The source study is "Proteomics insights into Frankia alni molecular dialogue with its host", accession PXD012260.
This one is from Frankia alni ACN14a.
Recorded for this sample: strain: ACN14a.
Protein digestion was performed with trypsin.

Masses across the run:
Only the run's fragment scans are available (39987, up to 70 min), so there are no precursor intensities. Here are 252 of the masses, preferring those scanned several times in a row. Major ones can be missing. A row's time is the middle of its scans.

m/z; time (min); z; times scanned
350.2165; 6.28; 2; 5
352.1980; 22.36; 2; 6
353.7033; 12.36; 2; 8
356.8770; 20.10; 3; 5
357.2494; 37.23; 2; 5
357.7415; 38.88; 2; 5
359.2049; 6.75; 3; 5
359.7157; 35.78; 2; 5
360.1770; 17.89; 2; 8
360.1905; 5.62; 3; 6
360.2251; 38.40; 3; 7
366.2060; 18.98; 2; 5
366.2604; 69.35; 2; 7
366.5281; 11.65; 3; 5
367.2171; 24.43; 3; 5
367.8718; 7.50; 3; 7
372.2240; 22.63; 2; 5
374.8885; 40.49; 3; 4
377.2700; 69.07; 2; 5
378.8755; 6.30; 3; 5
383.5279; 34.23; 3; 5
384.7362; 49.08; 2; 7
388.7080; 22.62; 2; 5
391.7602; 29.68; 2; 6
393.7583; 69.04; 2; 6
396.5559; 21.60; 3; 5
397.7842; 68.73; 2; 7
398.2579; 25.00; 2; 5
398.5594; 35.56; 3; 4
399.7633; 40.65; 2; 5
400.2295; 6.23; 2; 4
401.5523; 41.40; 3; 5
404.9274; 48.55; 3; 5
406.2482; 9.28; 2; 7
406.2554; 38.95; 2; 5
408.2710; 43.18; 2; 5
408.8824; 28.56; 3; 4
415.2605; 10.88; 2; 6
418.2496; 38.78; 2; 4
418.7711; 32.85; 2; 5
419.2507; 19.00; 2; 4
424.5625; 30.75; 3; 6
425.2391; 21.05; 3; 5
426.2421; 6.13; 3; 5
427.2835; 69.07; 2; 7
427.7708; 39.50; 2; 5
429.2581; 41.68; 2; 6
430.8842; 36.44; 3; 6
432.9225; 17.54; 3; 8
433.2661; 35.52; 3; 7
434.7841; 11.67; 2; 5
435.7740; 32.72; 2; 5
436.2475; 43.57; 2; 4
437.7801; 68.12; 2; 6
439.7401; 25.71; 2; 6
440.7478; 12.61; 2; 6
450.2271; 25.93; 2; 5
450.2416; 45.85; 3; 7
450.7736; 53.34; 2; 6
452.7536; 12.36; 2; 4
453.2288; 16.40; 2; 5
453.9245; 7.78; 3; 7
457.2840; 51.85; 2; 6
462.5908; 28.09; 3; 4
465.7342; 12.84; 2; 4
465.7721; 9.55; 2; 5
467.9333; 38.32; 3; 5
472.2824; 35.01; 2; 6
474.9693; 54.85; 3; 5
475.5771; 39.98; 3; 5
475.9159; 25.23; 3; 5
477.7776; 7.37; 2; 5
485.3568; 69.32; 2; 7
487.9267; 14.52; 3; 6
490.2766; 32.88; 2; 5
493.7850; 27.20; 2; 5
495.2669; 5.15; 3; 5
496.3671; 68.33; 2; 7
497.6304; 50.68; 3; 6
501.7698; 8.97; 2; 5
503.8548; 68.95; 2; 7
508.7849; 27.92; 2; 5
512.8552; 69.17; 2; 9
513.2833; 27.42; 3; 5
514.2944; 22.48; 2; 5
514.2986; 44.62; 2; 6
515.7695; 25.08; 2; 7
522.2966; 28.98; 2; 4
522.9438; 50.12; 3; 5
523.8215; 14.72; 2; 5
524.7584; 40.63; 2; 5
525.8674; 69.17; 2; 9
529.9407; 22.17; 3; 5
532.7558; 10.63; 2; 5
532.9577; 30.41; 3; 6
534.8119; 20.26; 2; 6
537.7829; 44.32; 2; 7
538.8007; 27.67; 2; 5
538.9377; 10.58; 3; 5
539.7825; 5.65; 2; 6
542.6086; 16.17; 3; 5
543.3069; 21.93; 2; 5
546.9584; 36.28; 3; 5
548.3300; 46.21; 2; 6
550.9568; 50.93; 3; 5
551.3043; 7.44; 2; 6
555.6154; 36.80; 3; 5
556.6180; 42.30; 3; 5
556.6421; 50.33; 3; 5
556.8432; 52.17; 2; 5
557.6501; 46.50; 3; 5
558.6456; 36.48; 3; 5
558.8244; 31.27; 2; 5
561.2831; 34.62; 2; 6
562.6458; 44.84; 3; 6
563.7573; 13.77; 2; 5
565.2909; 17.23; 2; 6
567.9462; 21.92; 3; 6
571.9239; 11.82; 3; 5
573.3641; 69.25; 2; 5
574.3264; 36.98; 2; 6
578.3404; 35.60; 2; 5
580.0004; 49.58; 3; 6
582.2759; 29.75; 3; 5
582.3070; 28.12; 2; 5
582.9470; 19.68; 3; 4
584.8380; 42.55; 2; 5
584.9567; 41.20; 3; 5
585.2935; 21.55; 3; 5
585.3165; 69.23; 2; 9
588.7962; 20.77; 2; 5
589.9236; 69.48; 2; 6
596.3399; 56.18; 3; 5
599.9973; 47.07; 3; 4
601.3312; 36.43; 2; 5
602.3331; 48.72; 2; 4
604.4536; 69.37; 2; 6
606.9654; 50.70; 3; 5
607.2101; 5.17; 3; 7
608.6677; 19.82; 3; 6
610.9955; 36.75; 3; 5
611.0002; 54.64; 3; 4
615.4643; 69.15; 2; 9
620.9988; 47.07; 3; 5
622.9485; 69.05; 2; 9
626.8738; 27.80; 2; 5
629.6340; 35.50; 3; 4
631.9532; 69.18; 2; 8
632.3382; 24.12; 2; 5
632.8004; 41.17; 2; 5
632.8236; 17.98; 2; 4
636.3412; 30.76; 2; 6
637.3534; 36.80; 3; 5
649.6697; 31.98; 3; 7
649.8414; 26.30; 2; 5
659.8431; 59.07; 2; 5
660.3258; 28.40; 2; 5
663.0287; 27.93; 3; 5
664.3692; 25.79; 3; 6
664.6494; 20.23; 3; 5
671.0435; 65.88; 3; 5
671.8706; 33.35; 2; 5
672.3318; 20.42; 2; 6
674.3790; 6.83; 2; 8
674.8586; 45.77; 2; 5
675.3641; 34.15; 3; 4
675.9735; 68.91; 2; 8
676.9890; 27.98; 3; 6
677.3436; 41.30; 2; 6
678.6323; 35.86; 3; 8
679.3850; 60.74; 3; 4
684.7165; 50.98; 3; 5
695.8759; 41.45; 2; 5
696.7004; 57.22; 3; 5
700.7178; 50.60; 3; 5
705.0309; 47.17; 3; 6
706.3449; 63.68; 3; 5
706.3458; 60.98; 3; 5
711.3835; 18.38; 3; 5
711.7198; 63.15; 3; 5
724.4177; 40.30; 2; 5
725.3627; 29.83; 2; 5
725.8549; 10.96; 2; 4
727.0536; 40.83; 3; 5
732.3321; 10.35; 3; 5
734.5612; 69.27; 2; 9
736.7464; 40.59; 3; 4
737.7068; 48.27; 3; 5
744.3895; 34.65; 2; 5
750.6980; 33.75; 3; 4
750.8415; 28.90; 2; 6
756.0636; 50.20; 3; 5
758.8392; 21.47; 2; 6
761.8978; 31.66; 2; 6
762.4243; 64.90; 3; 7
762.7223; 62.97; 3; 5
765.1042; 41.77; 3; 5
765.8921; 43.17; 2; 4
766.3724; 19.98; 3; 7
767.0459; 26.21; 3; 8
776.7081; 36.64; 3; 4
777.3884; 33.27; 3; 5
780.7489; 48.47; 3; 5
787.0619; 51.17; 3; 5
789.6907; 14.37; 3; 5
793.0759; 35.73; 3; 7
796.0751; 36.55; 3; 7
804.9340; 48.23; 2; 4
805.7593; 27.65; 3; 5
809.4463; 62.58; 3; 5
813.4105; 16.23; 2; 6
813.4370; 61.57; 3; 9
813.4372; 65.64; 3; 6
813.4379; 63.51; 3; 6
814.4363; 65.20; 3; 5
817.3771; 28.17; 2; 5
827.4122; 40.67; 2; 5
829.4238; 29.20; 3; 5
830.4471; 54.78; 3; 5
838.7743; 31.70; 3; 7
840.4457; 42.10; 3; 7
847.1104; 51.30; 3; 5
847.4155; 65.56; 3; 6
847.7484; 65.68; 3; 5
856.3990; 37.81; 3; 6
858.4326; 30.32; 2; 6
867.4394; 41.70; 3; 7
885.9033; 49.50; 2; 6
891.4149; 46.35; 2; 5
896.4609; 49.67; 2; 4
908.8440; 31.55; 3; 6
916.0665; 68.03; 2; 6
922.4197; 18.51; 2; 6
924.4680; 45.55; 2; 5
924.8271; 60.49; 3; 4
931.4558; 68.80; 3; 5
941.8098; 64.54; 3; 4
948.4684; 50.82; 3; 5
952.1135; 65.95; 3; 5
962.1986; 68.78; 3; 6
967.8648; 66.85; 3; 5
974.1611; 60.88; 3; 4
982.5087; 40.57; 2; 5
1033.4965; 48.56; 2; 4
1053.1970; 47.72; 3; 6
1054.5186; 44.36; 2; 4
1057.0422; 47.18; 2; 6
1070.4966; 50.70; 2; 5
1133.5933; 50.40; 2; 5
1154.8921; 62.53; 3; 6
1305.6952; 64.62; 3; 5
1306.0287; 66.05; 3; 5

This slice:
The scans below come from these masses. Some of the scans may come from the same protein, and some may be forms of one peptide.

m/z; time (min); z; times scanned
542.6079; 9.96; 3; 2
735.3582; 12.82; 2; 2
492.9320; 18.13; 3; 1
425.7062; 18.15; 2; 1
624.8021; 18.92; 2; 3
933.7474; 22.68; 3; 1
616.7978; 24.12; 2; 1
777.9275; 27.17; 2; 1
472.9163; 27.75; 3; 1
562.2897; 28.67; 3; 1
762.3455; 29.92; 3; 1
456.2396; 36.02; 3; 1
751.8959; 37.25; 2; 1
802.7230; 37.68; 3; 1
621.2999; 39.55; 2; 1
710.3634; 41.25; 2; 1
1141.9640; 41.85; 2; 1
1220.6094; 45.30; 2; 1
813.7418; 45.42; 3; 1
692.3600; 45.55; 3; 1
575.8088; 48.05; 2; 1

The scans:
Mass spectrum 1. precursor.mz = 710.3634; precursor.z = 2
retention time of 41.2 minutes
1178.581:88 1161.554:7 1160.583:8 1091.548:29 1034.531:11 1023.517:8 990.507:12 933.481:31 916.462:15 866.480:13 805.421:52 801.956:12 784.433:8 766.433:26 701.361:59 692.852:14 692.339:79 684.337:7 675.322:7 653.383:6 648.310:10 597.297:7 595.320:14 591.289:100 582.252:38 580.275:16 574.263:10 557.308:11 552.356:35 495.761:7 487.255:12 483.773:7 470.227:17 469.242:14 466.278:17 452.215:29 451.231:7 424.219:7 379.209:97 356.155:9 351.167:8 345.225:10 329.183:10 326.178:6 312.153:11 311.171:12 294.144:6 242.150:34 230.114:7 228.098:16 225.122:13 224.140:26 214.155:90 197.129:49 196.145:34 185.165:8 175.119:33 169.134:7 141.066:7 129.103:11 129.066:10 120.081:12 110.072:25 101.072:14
Interpreted peaks: 175.12: y1 +R, 379.21: y3 +GF, 591.29: y5 +PD, 692.34: y6 +T, 805.42: y7 +L, 933.48: y8 +Q, 1034.53: y9 +T, 1091.55: y10 +G, 1178.58: y11 +S, 242.15: b2 +QL, 329.18: b3 +S, 487.26: b5 +GT, 574.26: y5-NH3, 916.46: y8-NH3, 1161.55: y11-NH3, 224.14: b2-H2O, 225.12: b2-NH3, 311.17: b3-H2O, 312.15: b3-NH3, 469.24: b5-H2O, 470.23: b5-NH3, 597.30: b6-H2O, 1023.52: b10-H2O, 101.07: a1, 214.16: a2, 701.36: p-H2O^2, 230.11: TQ internal, 120.08: immonium F
Best candidate: QLSGTQLTPDGFR
ID confidence: 99%
Not ruled out: none in contention
From: Thioredoxin-like fold domain-containing protein (FRAAL1524, Q0RQJ4)

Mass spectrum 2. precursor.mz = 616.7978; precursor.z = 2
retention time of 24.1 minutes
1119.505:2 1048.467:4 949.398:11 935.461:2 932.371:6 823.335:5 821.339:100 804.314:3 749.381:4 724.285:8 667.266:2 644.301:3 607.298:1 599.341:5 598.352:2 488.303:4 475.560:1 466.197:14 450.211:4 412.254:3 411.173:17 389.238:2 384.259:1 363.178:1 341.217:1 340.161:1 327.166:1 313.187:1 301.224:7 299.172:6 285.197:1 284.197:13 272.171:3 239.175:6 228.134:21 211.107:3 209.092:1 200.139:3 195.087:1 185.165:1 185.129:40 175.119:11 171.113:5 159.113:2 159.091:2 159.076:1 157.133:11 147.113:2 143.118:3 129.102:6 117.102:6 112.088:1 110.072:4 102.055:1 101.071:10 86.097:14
Interpreted peaks: 175.12: y1 +R, 363.18: y3 +GM, 450.21: y4 +S, 667.27: y6 +GC(cam), 724.29: y7 +G, 821.34: y8 +P, 411.17: y8^2, 949.40: y9 +Q, 1048.47: y10 +V, 1119.51: y11 +A, 185.13: b2 +IA, 284.20: b3 +V, 412.25: b4 +Q, 804.31: y8-NH3, 932.37: y9-NH3, 466.20: y9-H2O^2, 157.13: a2, 384.26: a4, 143.12: AV-CO internal, 171.11: AV internal, 200.14: VQ-CO internal, 228.13: VQ internal, 299.17: AVQ internal, 340.16: QPGG internal, 86.10: immonium L/I, 101.07: immonium Q, 112.09: immonium R-NH3
Best candidate: IAVQPGGC(cam)SGMR
ID confidence: 99%
Not ruled out: none in contention
From: Core domain-containing protein (FRAAL5127, Q0RFH6)

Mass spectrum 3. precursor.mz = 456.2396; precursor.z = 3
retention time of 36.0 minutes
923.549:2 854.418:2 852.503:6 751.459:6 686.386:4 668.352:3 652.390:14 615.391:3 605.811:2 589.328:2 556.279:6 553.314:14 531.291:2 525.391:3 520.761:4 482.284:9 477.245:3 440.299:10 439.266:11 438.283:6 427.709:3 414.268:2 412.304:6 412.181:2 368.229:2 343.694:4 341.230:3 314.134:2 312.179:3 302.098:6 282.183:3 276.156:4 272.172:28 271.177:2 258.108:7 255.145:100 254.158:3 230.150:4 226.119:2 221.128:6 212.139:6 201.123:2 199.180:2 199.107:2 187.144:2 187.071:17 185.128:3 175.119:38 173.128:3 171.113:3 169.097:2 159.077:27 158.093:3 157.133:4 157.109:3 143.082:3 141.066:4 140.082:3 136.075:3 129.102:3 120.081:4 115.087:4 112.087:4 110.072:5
Interpreted peaks: 175.12: y1 +R, 312.18: y2 +H, 482.28: y4 +GI, 553.31: y5 +A, 652.39: y6 +V, 751.46: y7 +V, 852.50: y8 +T, 923.55: y9 +A, 187.07: b2 +DA, 302.10: b3 +D, 157.11: y1-H2O, 158.09: y1-NH3, 159.08: a2, 258.11: ADA internal, 110.07: immonium H, 112.09: immonium R-NH3
Best candidate: DADAAATVVAGIHR
ID confidence: 99%
Not ruled out: none in contention
From: Short-chain dehydrogenase/reductase (FRAAL6450, Q0RBV7)

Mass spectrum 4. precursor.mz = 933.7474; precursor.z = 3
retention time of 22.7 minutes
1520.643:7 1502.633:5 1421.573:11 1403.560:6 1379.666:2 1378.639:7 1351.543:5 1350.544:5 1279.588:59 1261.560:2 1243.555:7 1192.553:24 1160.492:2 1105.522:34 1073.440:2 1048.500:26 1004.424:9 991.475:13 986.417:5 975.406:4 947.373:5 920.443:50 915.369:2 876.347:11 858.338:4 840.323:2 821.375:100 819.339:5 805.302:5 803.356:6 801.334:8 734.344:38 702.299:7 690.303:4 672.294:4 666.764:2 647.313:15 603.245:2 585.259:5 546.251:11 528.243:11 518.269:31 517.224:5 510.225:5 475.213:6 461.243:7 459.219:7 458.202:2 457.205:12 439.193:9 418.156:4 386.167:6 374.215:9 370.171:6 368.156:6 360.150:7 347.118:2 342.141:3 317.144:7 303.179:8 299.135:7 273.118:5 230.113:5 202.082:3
Interpreted peaks: 303.18: y3 +GAR, 374.22: y4 +A, 461.24: y5 +S, 518.27: y6 +G, 647.31: y7 +E, 734.34: y8 +S, 821.38: y9 +S, 920.44: y10 +V, 991.48: y11 +A, 1048.50: y12 +G, 1105.52: y13 +G, 1192.55: y14 +S, 1279.59: y15 +S, 1378.64: y16 +V, 230.11: b3 +SAA, 317.14: b4 +S, 475.21: b6 +SA, 546.25: b7 +A, 690.30: b9 +GS, 819.34: b10 +E, 1004.42: b13 +GGA, 1350.54: b17, 1421.57: b18 +A, 1520.64: b19 +V, 803.36: y9-H2O, 1261.56: y15-H2O, 299.14: b4-H2O, 386.17: b5-H2O, 457.21: b6-H2O, 528.24: b7-H2O, 585.26: b8-H2O, 672.29: b9-H2O, 801.33: b10-H2O, 915.37: b12-H2O, 986.42: b13-H2O, 1073.44: b14-H2O, 1160.49: b15-H2O, 1403.56: b18-H2O, 1502.63: b19-H2O, 202.08: SGG internal, 273.12: GGAS internal, 347.12: SSGD internal, 1351.54: b17+i
Best candidate: SAASSAAGSEGGASSGDAVSSGGAVSSEGSAGAR
ID confidence: 99%
Not ruled out: none in contention
From: Thioredoxin-like fold domain-containing protein (FRAAL1524, Q0RQJ4)

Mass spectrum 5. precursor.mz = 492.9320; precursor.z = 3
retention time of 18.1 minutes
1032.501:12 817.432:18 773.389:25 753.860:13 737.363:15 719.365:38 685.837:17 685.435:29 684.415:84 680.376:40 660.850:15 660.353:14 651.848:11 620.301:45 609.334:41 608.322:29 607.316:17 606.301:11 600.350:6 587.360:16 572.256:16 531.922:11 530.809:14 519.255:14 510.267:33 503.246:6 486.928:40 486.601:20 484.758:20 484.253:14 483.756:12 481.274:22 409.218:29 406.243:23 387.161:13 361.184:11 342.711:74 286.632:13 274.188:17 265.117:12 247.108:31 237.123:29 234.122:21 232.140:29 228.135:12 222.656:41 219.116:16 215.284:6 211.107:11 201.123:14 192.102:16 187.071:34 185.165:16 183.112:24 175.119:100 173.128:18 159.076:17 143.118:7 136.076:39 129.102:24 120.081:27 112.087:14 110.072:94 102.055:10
Interpreted peaks: no ion series assigned
Best candidate: unknown

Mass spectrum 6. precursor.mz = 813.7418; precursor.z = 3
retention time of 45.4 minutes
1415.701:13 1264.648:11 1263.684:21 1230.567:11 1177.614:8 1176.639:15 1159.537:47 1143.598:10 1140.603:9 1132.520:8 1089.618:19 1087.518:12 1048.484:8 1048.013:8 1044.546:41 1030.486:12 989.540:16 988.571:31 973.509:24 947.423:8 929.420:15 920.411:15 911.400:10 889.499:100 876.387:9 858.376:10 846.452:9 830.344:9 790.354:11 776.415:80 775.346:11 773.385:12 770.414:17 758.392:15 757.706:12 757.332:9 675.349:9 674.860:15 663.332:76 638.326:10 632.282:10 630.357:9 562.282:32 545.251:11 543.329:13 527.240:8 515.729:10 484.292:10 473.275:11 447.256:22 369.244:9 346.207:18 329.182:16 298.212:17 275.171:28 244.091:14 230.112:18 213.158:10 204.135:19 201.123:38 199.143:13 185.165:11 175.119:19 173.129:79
Interpreted peaks: 204.14: y2 +GK, 275.17: y3 +A, 346.21: y4 +A, 447.26: y5 +T, 562.28: y6 +D, 663.33: y7 +T, 776.42: y8 +L, 889.50: y9 +I, 988.57: y10 +V, 1089.62: y11 +T, 1176.64: y12 +S, 1263.68: y13 +S, 201.12: b2 +TV, 329.18: b3 +Q, 545.25: b5 +DT, 775.35: b7 +TE, 876.39: b8 +T, 947.42: b9 +A, 1048.48: b10 +T, 527.24: b5-H2O, 757.33: b7-H2O, 858.38: b8-H2O, 929.42: b9-H2O, 173.13: a2, 185.17: VI-CO internal, 213.16: VI internal, 230.11: TQ internal, 244.09: QD internal
Best candidate: TVQDTTETATQSSTVILTDTAAGK
ID confidence: 99%
Not ruled out: none in contention
From: Core domain-containing protein (FRAAL5127, Q0RFH6)

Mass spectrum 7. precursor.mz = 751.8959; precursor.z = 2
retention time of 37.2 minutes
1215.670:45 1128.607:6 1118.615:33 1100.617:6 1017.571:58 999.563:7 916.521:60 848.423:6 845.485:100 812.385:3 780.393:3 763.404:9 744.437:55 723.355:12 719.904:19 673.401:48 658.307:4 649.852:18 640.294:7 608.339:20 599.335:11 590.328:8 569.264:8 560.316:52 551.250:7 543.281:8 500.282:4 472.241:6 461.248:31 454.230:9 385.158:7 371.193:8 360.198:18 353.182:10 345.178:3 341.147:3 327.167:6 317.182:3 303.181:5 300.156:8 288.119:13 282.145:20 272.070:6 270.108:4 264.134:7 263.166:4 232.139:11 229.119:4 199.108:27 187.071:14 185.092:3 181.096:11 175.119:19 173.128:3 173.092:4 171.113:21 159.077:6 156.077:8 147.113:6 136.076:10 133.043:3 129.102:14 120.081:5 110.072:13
Interpreted peaks: 175.12: y1 +R, 232.14: y2 +G, 303.18: y3 +A, 360.20: y4 +G, 461.25: y5 +T, 560.32: y6 +V, 673.40: y7 +I, 744.44: y8 +A, 845.49: y9 +T, 916.52: y10 +A, 1017.57: y11 +T, 1118.62: y12 +T, 1215.67: y13 +P, 608.34: y13^2, 187.07: b2 +AD, 288.12: b3 +T, 658.31: b7, 999.56: y11-H2O, 500.28: y11-H2O^2, 1100.62: y12-H2O, 599.34: y13-H2O^2, 649.85: y14-H2O^2, 270.11: b3-H2O, 640.29: b7-H2O, 812.39: b9-H2O, 159.08: a2, 171.11: TP-CO internal, 173.09: TA internal, 181.10: TP-H2O internal, 199.11: TP internal, 282.15: TPT-H2O internal, 300.16: TPT internal, 345.18: TATA internal, 371.19: PTTA internal, 472.24: PTTAT internal, 543.28: PTTATA internal
Best candidate: ADTPTTATAIVTGAGR
ID confidence: 99%
Not ruled out: none in contention
From: Short-chain dehydrogenase/reductase (FRAAL6450, Q0RBV7)

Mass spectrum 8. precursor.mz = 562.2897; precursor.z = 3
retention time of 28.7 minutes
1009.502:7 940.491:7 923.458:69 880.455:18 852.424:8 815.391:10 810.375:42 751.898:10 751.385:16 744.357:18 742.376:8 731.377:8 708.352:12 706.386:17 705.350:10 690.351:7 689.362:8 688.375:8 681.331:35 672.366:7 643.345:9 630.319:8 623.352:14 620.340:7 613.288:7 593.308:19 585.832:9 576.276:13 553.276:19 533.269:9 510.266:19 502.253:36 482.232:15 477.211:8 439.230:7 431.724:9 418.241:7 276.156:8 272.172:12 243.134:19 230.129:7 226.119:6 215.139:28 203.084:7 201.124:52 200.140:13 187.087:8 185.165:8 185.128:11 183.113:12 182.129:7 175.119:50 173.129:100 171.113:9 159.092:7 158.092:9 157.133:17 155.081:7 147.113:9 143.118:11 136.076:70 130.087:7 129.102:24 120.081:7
Interpreted peaks: 147.11: y1 +K, 276.16: y2 +E, 502.25: y4 +PE, 630.32: y5 +Q, 744.36: y6 +N, 815.39: y7 +A, 593.31: b5, 706.39: b6 +L, 940.49: b8 +YA, 129.10: y1-H2O, 130.09: y1-NH3, 613.29: y5-NH3, 477.21: b4-NH3, 576.28: b5-NH3, 688.38: b6-H2O, 689.36: b6-NH3, 852.42: b7-NH3, 923.46: b8-NH3, 136.08: immonium Y
Best candidate: QLHDVLYANQPEEK with an M+1 precursor
ID confidence: 90%
Not ruled out: none in contention
From: Thioredoxin-like fold domain-containing protein (FRAAL1524, Q0RQJ4)

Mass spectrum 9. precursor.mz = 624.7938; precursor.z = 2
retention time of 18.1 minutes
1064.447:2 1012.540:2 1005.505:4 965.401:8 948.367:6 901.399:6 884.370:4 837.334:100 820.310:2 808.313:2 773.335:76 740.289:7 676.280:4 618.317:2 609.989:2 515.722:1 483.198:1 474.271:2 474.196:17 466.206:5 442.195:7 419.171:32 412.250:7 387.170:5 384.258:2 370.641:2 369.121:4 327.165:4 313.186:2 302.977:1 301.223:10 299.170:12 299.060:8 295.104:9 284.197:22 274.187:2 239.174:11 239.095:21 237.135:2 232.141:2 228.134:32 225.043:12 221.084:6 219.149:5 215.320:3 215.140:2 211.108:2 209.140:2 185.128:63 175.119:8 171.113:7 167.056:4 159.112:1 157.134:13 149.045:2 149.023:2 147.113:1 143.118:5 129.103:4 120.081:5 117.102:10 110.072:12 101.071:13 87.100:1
Relative to scan 2, this peptide measures about 15.99 Da heavier. Recurring here: that scan's b2, b3, b4 and y1. Moved by the same mass, divided by the ion's charge: scan 2's y4 to 466.21, y7 to 740.29, y8 to 837.33, y8^2 to 419.17, y9 to 965.40.
Interpreted peaks: 175.12: y1 +R, 466.21: y4 +SGM(ox), 740.29: y7 +GGC(cam), 370.64: y7^2, 837.33: y8 +P, 419.17: y8^2, 965.40: y9 +Q, 483.20: y9^2, 1064.45: y10 +V, 185.13: b2 +IA, 284.20: b3 +V, 412.25: b4 +Q, 676.28: y7-CH4SO, 773.34: y8-CH4SO, 820.31: y8-NH3, 387.17: y8-CH4SO^2, 901.40: y9-CH4SO, 948.37: y9-NH3, 474.20: y9-H2O^2, 157.13: a2, 384.26: a4, 143.12: AV-CO internal, 171.11: AV internal, 228.13: VQ internal, 299.17: AVQ internal, 101.07: immonium Q
Best candidate: IAVQPGGC(cam)SGM(ox)R
ID confidence: 99%
Not ruled out: none in contention
From: Core domain-containing protein (FRAAL5127, Q0RFH6)

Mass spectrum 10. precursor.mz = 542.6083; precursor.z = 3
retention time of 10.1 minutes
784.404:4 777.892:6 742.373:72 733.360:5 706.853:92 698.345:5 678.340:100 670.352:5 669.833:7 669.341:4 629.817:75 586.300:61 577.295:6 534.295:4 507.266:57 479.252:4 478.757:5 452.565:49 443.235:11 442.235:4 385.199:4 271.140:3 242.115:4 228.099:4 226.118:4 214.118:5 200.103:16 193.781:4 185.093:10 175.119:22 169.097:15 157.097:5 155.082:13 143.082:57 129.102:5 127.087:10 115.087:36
Interpreted peaks: 175.12: y1 +R, 443.24: y10^2, 478.76: y11^2 +A, 507.27: y12^2 +G, 586.30: y14^2 +SA, 629.82: y15^2 +S, 678.34: y16^2 +P, 706.85: y17^2 +G, 742.37: y18^2 +A, 777.89: y19^2 +A, 143.08: b2 +AA, 214.12: b3 +A, 271.14: b4 +G, 577.30: y14-H2O^2, 669.34: y16-H2O^2, 669.83: y16-NH3^2, 698.35: y17-NH3^2, 115.09: a2, 127.09: GP-CO internal, 155.08: GP internal, 157.10: PS-CO internal, 169.10: PA internal, 185.09: PS internal, 200.10: AAG internal, 226.12: AGP internal, 242.12: GPS internal
Best candidate: AAAGPSSAGAAGGGSGPARR
ID confidence: 99%
Not ruled out: none in contention
From: Thioredoxin-like fold domain-containing protein (FRAAL1524, Q0RQJ4)

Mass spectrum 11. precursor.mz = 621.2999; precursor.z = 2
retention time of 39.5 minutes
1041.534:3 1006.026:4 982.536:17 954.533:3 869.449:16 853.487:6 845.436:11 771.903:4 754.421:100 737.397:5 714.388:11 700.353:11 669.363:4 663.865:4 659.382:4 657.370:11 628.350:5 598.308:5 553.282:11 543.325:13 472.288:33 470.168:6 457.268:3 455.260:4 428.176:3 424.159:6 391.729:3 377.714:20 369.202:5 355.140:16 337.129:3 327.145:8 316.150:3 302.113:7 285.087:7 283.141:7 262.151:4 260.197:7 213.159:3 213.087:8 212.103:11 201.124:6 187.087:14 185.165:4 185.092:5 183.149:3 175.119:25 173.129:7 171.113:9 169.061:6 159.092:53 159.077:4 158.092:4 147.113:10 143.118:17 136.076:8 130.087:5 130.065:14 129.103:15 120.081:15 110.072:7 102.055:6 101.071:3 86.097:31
Interpreted peaks: 175.12: y1 +R, 262.15: y2 +S, 472.29: y4 +PL, 543.33: y5 +A, 657.37: y6 +N, 754.42: y7 +P, 377.71: y7^2, 869.45: y8 +D, 158.09: y1-NH3, 455.26: y4-NH3, 737.40: y7-NH3, 369.20: y7-NH3^2, 169.06: b2-H2O, 355.14: b3-H2O, 470.17: b4-H2O, 102.06: a1, 159.08: a2, 173.13: LS-CO internal, 185.09: DP-CO internal, 201.12: LS internal, 212.10: PN internal, 213.09: DP internal, 283.14: PNA internal, 302.11: WD internal, 86.10: immonium L/I, 159.09: immonium W
Best candidate: EGWDPNAPLSR
ID confidence: 99%
Not ruled out: none in contention
From: Chitin-binding protein (Partial match) (FRAAL0124, Q0RUD7)

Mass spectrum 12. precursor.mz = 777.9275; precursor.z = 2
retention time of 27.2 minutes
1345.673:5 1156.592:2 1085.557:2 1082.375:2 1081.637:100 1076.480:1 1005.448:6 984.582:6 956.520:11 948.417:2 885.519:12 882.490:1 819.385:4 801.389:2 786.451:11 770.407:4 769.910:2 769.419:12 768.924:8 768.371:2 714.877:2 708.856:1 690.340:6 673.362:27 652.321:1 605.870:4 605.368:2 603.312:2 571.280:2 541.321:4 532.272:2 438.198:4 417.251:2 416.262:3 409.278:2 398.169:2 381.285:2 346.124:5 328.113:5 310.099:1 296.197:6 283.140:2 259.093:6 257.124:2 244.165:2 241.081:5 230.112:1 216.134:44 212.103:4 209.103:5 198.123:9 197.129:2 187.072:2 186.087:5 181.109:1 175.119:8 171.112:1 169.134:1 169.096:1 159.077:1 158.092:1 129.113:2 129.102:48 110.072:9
Interpreted peaks: 175.12: y1 +R, 673.36: y7, 786.45: y8 +L, 885.52: y9 +V, 984.58: y10 +V, 1081.64: y11 +P, 541.32: y11^2, 605.37: y12^2 +K, 259.09: b2 +EE, 346.12: b3 +S, 882.49: b8, 158.09: y1-NH3, 241.08: b2-H2O, 328.11: b3-H2O, 768.92: p-H2O^2, 159.08: TG internal, 169.10: PA internal, 169.13: PV-CO internal, 197.13: PV internal, 198.12: SK-H2O internal, 212.10: ATG-H2O internal, 216.13: SK internal, 230.11: ATG internal, 296.20: PVV internal, 409.28: PVVL internal, 129.11: immonium R, 769.42: p-H2O^2+i
Best candidate: EESKPVVLPATATGR
ID confidence: 99%
Not ruled out: none in contention
From: Thioredoxin-like fold domain-containing protein (FRAAL1524, Q0RQJ4)

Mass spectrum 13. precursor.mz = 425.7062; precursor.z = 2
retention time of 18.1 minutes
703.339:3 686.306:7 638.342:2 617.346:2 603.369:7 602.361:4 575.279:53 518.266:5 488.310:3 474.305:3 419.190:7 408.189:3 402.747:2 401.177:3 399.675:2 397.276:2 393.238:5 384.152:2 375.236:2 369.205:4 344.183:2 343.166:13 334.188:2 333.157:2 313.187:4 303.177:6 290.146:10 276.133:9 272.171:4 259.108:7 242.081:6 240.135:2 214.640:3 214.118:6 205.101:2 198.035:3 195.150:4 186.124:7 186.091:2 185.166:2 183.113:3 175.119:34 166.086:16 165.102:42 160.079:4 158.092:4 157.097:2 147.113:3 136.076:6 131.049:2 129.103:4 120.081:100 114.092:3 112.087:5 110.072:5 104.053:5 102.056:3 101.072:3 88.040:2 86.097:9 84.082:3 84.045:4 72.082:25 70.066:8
Interpreted peaks: 175.12: y1 +R, 290.15: y2 +D, 419.19: y3 +E, 575.28: y5 +GV, 703.34: y6 +Q, 276.13: b2 +FQ, 333.16: b3 +G, 158.09: y1-NH3, 401.18: y3-H2O, 686.31: y6-NH3, 343.17: y6-H2O^2, 259.11: b2-NH3, 129.10: GV-CO internal, 157.10: GV internal, 72.08: immonium V, 84.05: immonium E-H2O, 88.04: immonium D, 101.07: immonium Q, 102.06: immonium E, 112.09: immonium R-NH3, 120.08: immonium F
Best candidate: FQGVEDR
ID confidence: 99%
Not ruled out: none in contention
From: Ribosome maturation factor RimM (rimM, Q0RDP3)

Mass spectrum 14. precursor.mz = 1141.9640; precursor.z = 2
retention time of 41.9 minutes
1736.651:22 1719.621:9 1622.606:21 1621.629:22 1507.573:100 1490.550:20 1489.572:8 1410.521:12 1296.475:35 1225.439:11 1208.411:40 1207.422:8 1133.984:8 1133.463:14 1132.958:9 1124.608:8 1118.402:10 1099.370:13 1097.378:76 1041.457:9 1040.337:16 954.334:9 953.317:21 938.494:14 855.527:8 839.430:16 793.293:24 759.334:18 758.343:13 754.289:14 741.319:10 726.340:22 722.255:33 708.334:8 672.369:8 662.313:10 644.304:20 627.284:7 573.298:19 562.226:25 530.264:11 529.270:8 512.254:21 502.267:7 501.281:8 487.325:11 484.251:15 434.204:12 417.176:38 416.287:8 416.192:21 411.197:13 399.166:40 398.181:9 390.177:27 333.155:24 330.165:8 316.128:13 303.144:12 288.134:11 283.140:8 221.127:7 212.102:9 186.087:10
Interpreted peaks: 303.14: y2 +FH, 390.18: y3 +S, 562.23: y5 +GD, 722.26: y6 +C(cam), 793.29: y7 +A, 953.32: y8 +C(cam), 1097.38: y10 +GS, 1225.44: y11 +Q, 1296.48: y12 +A, 1410.52: y13 +N, 1507.57: y14 +P, 754.29: y14^2, 1621.63: y15 +N, 1736.65: y16 +D, 186.09: b2 +QG, 333.16: b3 +F, 434.20: b4 +T, 662.31: b6 +ID, 1207.42: y11-H2O, 1208.41: y11-NH3, 1489.57: y14-H2O, 1490.55: y14-NH3, 1719.62: y16-NH3, 316.13: b3-NH3, 416.19: b4-H2O, 417.18: b4-NH3, 529.27: b5-H2O, 530.26: b5-NH3, 644.30: b6-H2O, 758.34: b7-H2O, 759.33: b7-NH3, 1041.46: b10-NH3, 1132.96: p-H2O^2, 1133.46: p-NH3^2, 212.10: NP internal, 283.14: PNA internal, 330.17: TID internal, 411.20: PNAQ internal
Best candidate: QGFTIDNPNAQGSC(cam)AC(cam)GDSFH
ID confidence: 99%
Not ruled out: none in contention
From: Core domain-containing protein (FRAAL5127, Q0RFH6)

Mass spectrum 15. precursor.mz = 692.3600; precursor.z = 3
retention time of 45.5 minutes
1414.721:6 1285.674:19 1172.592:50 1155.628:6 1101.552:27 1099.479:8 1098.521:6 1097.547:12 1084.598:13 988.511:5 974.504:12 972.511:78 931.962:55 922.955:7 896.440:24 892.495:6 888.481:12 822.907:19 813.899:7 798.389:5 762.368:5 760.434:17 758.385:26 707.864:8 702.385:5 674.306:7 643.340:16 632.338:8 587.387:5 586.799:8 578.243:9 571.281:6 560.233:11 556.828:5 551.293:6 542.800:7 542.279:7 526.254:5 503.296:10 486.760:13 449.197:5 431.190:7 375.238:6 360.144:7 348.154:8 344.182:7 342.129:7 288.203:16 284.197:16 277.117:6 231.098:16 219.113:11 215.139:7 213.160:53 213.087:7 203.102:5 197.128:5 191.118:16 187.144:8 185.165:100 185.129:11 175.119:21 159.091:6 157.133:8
Interpreted peaks: no ion series assigned
Best candidate: unidentified

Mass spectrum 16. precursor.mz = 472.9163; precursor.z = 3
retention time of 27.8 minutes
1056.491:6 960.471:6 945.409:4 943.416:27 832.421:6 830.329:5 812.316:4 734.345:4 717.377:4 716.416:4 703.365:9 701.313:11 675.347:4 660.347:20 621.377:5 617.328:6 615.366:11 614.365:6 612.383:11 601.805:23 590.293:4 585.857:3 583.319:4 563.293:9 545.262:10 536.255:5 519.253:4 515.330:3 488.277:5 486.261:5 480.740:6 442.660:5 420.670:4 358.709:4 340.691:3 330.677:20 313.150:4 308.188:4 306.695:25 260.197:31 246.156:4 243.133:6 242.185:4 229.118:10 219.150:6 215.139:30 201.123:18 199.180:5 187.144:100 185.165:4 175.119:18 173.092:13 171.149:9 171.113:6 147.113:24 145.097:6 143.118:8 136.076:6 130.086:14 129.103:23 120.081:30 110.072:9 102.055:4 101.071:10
Interpreted peaks: 147.11: y1 +K, 260.20: y2 +L, 832.42: y7, 960.47: y8 +Q, 480.74: y8^2, 545.26: y9^2 +E, 601.81: y10^2 +L, 215.14: b2 +TL, 129.10: y1-H2O, 130.09: y1-NH3, 242.19: y2-H2O, 536.26: y9-H2O^2, 187.14: a2, 101.07: immonium Q, 102.06: immonium E
Best candidate: TLLEQEGRDDLK
ID confidence: 99%
Not ruled out: none in contention
From: Core domain-containing protein (FRAAL5127, Q0RFH6)

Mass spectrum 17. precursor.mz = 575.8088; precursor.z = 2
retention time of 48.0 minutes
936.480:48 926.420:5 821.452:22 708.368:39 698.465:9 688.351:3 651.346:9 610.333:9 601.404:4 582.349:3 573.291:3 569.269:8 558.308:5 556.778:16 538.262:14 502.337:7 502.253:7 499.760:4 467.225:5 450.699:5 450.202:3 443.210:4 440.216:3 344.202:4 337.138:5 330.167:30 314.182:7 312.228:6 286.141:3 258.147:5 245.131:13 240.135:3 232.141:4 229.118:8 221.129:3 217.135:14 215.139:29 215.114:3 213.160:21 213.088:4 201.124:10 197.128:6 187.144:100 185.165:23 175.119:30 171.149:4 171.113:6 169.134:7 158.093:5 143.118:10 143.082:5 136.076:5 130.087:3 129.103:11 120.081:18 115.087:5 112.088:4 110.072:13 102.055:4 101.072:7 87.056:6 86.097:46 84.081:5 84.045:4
Interpreted peaks: 175.12: y1 +R, 467.23: y3 +YE, 538.26: y4 +A, 651.35: y5 +L, 708.37: y6 +G, 821.45: y7 +L, 936.48: y8 +D, 215.14: b2 +TL, 330.17: b3 +D, 158.09: y1-NH3, 450.20: y3-NH3, 197.13: b2-H2O, 187.14: a2, 143.12: LG-CO internal, 171.11: LG internal, 201.12: LD-CO internal, 229.12: LD internal, 286.14: DLG internal, 84.05: immonium E-H2O, 86.10: immonium L/I, 102.06: immonium E, 112.09: immonium R-NH3, 136.08: immonium Y
Best candidate: TLDLGLAYER
ID confidence: 99%
Not ruled out: none in contention
From: PadR family transcriptional regulator (FRAAL6216, Q0RCI5)

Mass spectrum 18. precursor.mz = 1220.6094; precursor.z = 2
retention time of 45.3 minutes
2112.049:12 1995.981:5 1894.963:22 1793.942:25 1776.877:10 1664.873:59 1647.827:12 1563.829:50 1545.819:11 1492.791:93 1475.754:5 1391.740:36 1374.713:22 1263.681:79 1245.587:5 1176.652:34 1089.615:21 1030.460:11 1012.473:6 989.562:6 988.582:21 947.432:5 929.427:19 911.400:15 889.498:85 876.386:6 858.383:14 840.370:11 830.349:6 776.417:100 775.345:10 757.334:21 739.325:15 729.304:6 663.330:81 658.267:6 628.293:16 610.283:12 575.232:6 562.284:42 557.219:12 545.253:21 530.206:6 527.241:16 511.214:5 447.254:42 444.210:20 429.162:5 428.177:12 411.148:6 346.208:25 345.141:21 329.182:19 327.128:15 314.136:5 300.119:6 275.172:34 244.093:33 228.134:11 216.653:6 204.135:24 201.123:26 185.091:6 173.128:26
Interpreted peaks: 204.14: y2 +GK, 275.17: y3 +A, 346.21: y4 +A, 447.25: y5 +T, 562.28: y6 +D, 663.33: y7 +T, 776.42: y8 +L, 889.50: y9 +I, 988.58: y10 +V, 1089.62: y11 +T, 1176.65: y12 +S, 1263.68: y13 +S, 1391.74: y14 +Q, 1492.79: y15 +T, 1563.83: y16 +A, 1664.87: y17 +T, 1793.94: y18 +E, 1894.96: y19 +T, 1995.98: y20 +T, 201.12: b2 +TV, 329.18: b3 +Q, 444.21: b4 +D, 545.25: b5 +T, 775.35: b7 +TE, 876.39: b8 +T, 947.43: b9 +A, 1776.88: b17, 1374.71: y14-NH3, 1475.75: y15-NH3, 1545.82: y16-H2O, 1647.83: y17-NH3, 527.24: b5-H2O, 628.29: b6-H2O, 757.33: b7-H2O, 858.38: b8-H2O, 929.43: b9-H2O, 1030.46: b10-H2O, 173.13: a2, 228.13: VQ internal, 244.09: QD internal, 327.13: QDT-H2O internal, 345.14: QDT internal
Best candidate: TVQDTTETATQSSTVILTDTAAGK with an M+1 precursor
ID confidence: 99%
Not ruled out: none in contention
From: Core domain-containing protein (FRAAL5127, Q0RFH6)

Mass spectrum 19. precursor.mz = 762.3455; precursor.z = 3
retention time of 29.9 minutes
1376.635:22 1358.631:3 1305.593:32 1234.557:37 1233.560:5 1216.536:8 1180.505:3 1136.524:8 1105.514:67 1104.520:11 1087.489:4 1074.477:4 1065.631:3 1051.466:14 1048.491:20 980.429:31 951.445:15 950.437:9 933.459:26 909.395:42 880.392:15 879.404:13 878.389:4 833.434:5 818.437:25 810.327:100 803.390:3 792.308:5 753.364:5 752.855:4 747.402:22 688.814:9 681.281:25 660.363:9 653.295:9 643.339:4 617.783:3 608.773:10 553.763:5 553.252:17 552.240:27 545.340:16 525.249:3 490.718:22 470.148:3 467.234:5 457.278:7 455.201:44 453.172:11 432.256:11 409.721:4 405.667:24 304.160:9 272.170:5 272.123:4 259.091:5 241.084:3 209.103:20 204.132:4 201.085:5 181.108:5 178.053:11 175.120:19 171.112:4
Interpreted peaks: no ion series assigned
Best candidate: not identified

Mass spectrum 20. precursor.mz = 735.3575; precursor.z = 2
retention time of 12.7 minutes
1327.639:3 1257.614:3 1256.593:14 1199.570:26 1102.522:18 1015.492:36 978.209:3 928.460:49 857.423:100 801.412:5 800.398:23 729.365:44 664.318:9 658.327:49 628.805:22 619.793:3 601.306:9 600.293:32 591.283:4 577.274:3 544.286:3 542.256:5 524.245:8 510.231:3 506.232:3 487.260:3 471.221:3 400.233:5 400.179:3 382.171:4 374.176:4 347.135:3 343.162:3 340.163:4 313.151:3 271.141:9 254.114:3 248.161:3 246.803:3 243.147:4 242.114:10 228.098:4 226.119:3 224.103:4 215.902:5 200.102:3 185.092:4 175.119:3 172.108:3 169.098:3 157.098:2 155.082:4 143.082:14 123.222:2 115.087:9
Compared with scan 10, this peptide measures about 156.10 Da lighter. Recurring here: that scan's b2, b4 and y1. Moved by the same mass, divided by the ion's charge: scan 10's y16^2 to 600.29 (y15^2 here), y17^2 to 628.81 (y16^2 here), y18^2 to 664.32 (y17^2 here).
Interpreted peaks: 175.12: y1 +R, 400.23: y4 +GPA, 487.26: y5 +S, 544.29: y6 +G, 601.31: y7 +G, 658.33: y8 +G, 729.37: y9 +A, 800.40: y10 +A, 857.42: y11 +G, 928.46: y12 +A, 1015.49: y13 +S, 1102.52: y14 +S, 1199.57: y15 +P, 600.29: y15^2, 1256.59: y16 +G, 628.81: y16^2, 1327.64: y17 +A, 664.32: y17^2, 143.08: b2 +AA, 271.14: b4 +AG, 542.26: b7 +PSS, 591.28: y15-H2O^2, 619.79: y16-H2O^2, 524.25: b7-H2O, 115.09: a2, 243.15: a4, 155.08: GP internal, 157.10: PS-CO internal, 169.10: PA internal, 185.09: PS internal, 200.10: AAG internal, 224.10: GPS-H2O internal, 226.12: AGP internal, 242.11: GPS internal, 313.15: AGPS internal, 343.16: PSSA internal, 471.22: PSSAGA internal
Best candidate: AAAGPSSAGAAGGGSGPAR
ID confidence: 99%
Not ruled out: none in contention
From: Thioredoxin-like fold domain-containing protein (FRAAL1524, Q0RQJ4)

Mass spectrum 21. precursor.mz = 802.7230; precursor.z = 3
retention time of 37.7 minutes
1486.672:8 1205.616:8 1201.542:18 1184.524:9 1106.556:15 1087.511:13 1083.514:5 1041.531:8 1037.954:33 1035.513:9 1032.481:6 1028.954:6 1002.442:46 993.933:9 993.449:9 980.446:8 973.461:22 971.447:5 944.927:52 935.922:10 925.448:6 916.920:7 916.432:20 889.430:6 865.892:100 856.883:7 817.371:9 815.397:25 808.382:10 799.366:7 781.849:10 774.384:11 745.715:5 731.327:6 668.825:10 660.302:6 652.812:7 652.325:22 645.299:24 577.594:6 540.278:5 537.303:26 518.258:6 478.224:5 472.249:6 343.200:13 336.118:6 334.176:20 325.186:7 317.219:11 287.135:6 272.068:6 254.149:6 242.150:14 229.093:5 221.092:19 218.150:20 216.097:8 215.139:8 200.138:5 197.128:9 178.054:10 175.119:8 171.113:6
Interpreted peaks: 218.15: y2 +AK, 317.22: y3 +V, 537.30: y5 +GY, 652.33: y6 +D, 815.40: y7 +Y, 916.43: y8 +T, 973.46: y9 +G, 1087.51: y10 +N, 1201.54: y11 +N, 1486.67: y14 +DAV, 889.43: y16^2 +YK, 1032.48: y19^2 +SQA, 242.15: b3 +AGL, 343.20: b4 +T, 1035.51: b10, 518.26: b10^2, 1106.56: b11 +A, 1205.62: b12 +V, 200.14: y2-H2O, 478.22: y9-H2O^2, 1184.52: y11-NH3, 799.37: y15-NH3^2, 980.45: y18-NH3^2, 325.19: b4-H2O, 540.28: b6-H2O, 774.38: b8-H2O, 287.14: SQA internal, 334.18: YVA internal, 336.12: YDG internal
Best candidate: AGLTSQAYKDAVNNGTYDGYVAK
ID confidence: 99%
Not ruled out: none in contention
From: Thioredoxin-like fold domain-containing protein (FRAAL1524, Q0RQJ4)

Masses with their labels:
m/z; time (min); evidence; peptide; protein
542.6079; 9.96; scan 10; AAAGPSSAGAAGGGSGPARR; Thioredoxin-like fold domain-containing protein (Q0RQJ4)
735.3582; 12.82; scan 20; AAAGPSSAGAAGGGSGPAR; Thioredoxin-like fold domain-containing protein (Q0RQJ4)
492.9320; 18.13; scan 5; unknown; -
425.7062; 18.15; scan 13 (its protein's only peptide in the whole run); FQGVEDR; rimM (rests on one peptide)
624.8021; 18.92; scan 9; IAVQPGGC(cam)SGM(ox)R; Core domain-containing protein (Q0RFH6)
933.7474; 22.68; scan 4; SAASSAAGSEGGASSGDAVSSGGAVSSEGSAGAR; Thioredoxin-like fold domain-containing protein (Q0RQJ4)
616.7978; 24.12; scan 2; IAVQPGGC(cam)SGMR; Core domain-containing protein (Q0RFH6)
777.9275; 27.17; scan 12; EESKPVVLPATATGR; Thioredoxin-like fold domain-containing protein (Q0RQJ4)
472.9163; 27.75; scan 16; TLLEQEGRDDLK; Core domain-containing protein (Q0RFH6)
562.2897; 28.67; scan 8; QLHDVLYANQPEEK with an M+1 precursor; Thioredoxin-like fold domain-containing protein (Q0RQJ4)
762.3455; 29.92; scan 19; unknown; -
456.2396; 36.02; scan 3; DADAAATVVAGIHR; Short-chain dehydrogenase/reductase (Q0RBV7)
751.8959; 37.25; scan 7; ADTPTTATAIVTGAGR; Short-chain dehydrogenase/reductase (Q0RBV7)
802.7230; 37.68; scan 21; AGLTSQAYKDAVNNGTYDGYVAK; Thioredoxin-like fold domain-containing protein (Q0RQJ4)
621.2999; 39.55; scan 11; EGWDPNAPLSR; Chitin-binding protein (Partial match) (Q0RUD7)
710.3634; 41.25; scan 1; QLSGTQLTPDGFR; Thioredoxin-like fold domain-containing protein (Q0RQJ4)
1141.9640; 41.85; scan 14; QGFTIDNPNAQGSC(cam)AC(cam)GDSFH; Core domain-containing protein (Q0RFH6)
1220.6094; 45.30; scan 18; TVQDTTETATQSSTVILTDTAAGK with an M+1 precursor; Core domain-containing protein (Q0RFH6)
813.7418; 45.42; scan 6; TVQDTTETATQSSTVILTDTAAGK; Core domain-containing protein (Q0RFH6)
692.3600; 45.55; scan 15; unknown; -
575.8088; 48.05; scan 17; TLDLGLAYER; PadR family transcriptional regulator (Q0RCI5)

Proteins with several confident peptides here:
- Scans 1, 4, 8, 10, 12, 20 and 21: 7 peptides of Thioredoxin-like fold domain-containing protein (FRAAL1524, Q0RQJ4). These scans cover residues 30-63, 70-89, 143-157, 235-248, 264-286 and 308-320 of its 327 residues.
- Scans 2, 6, 9, 14, 16 and 18: 4 peptides of Core domain-containing protein (FRAAL5127, Q0RFH6). These scans cover residues 2-25, 28-39, 42-53 and 100-120 of its 120 residues.
- Scans 3 and 7: 2 peptides of Short-chain dehydrogenase/reductase (FRAAL6450, Q0RBV7). These scans cover residues 2-17 and 41-54 of its 259 residues.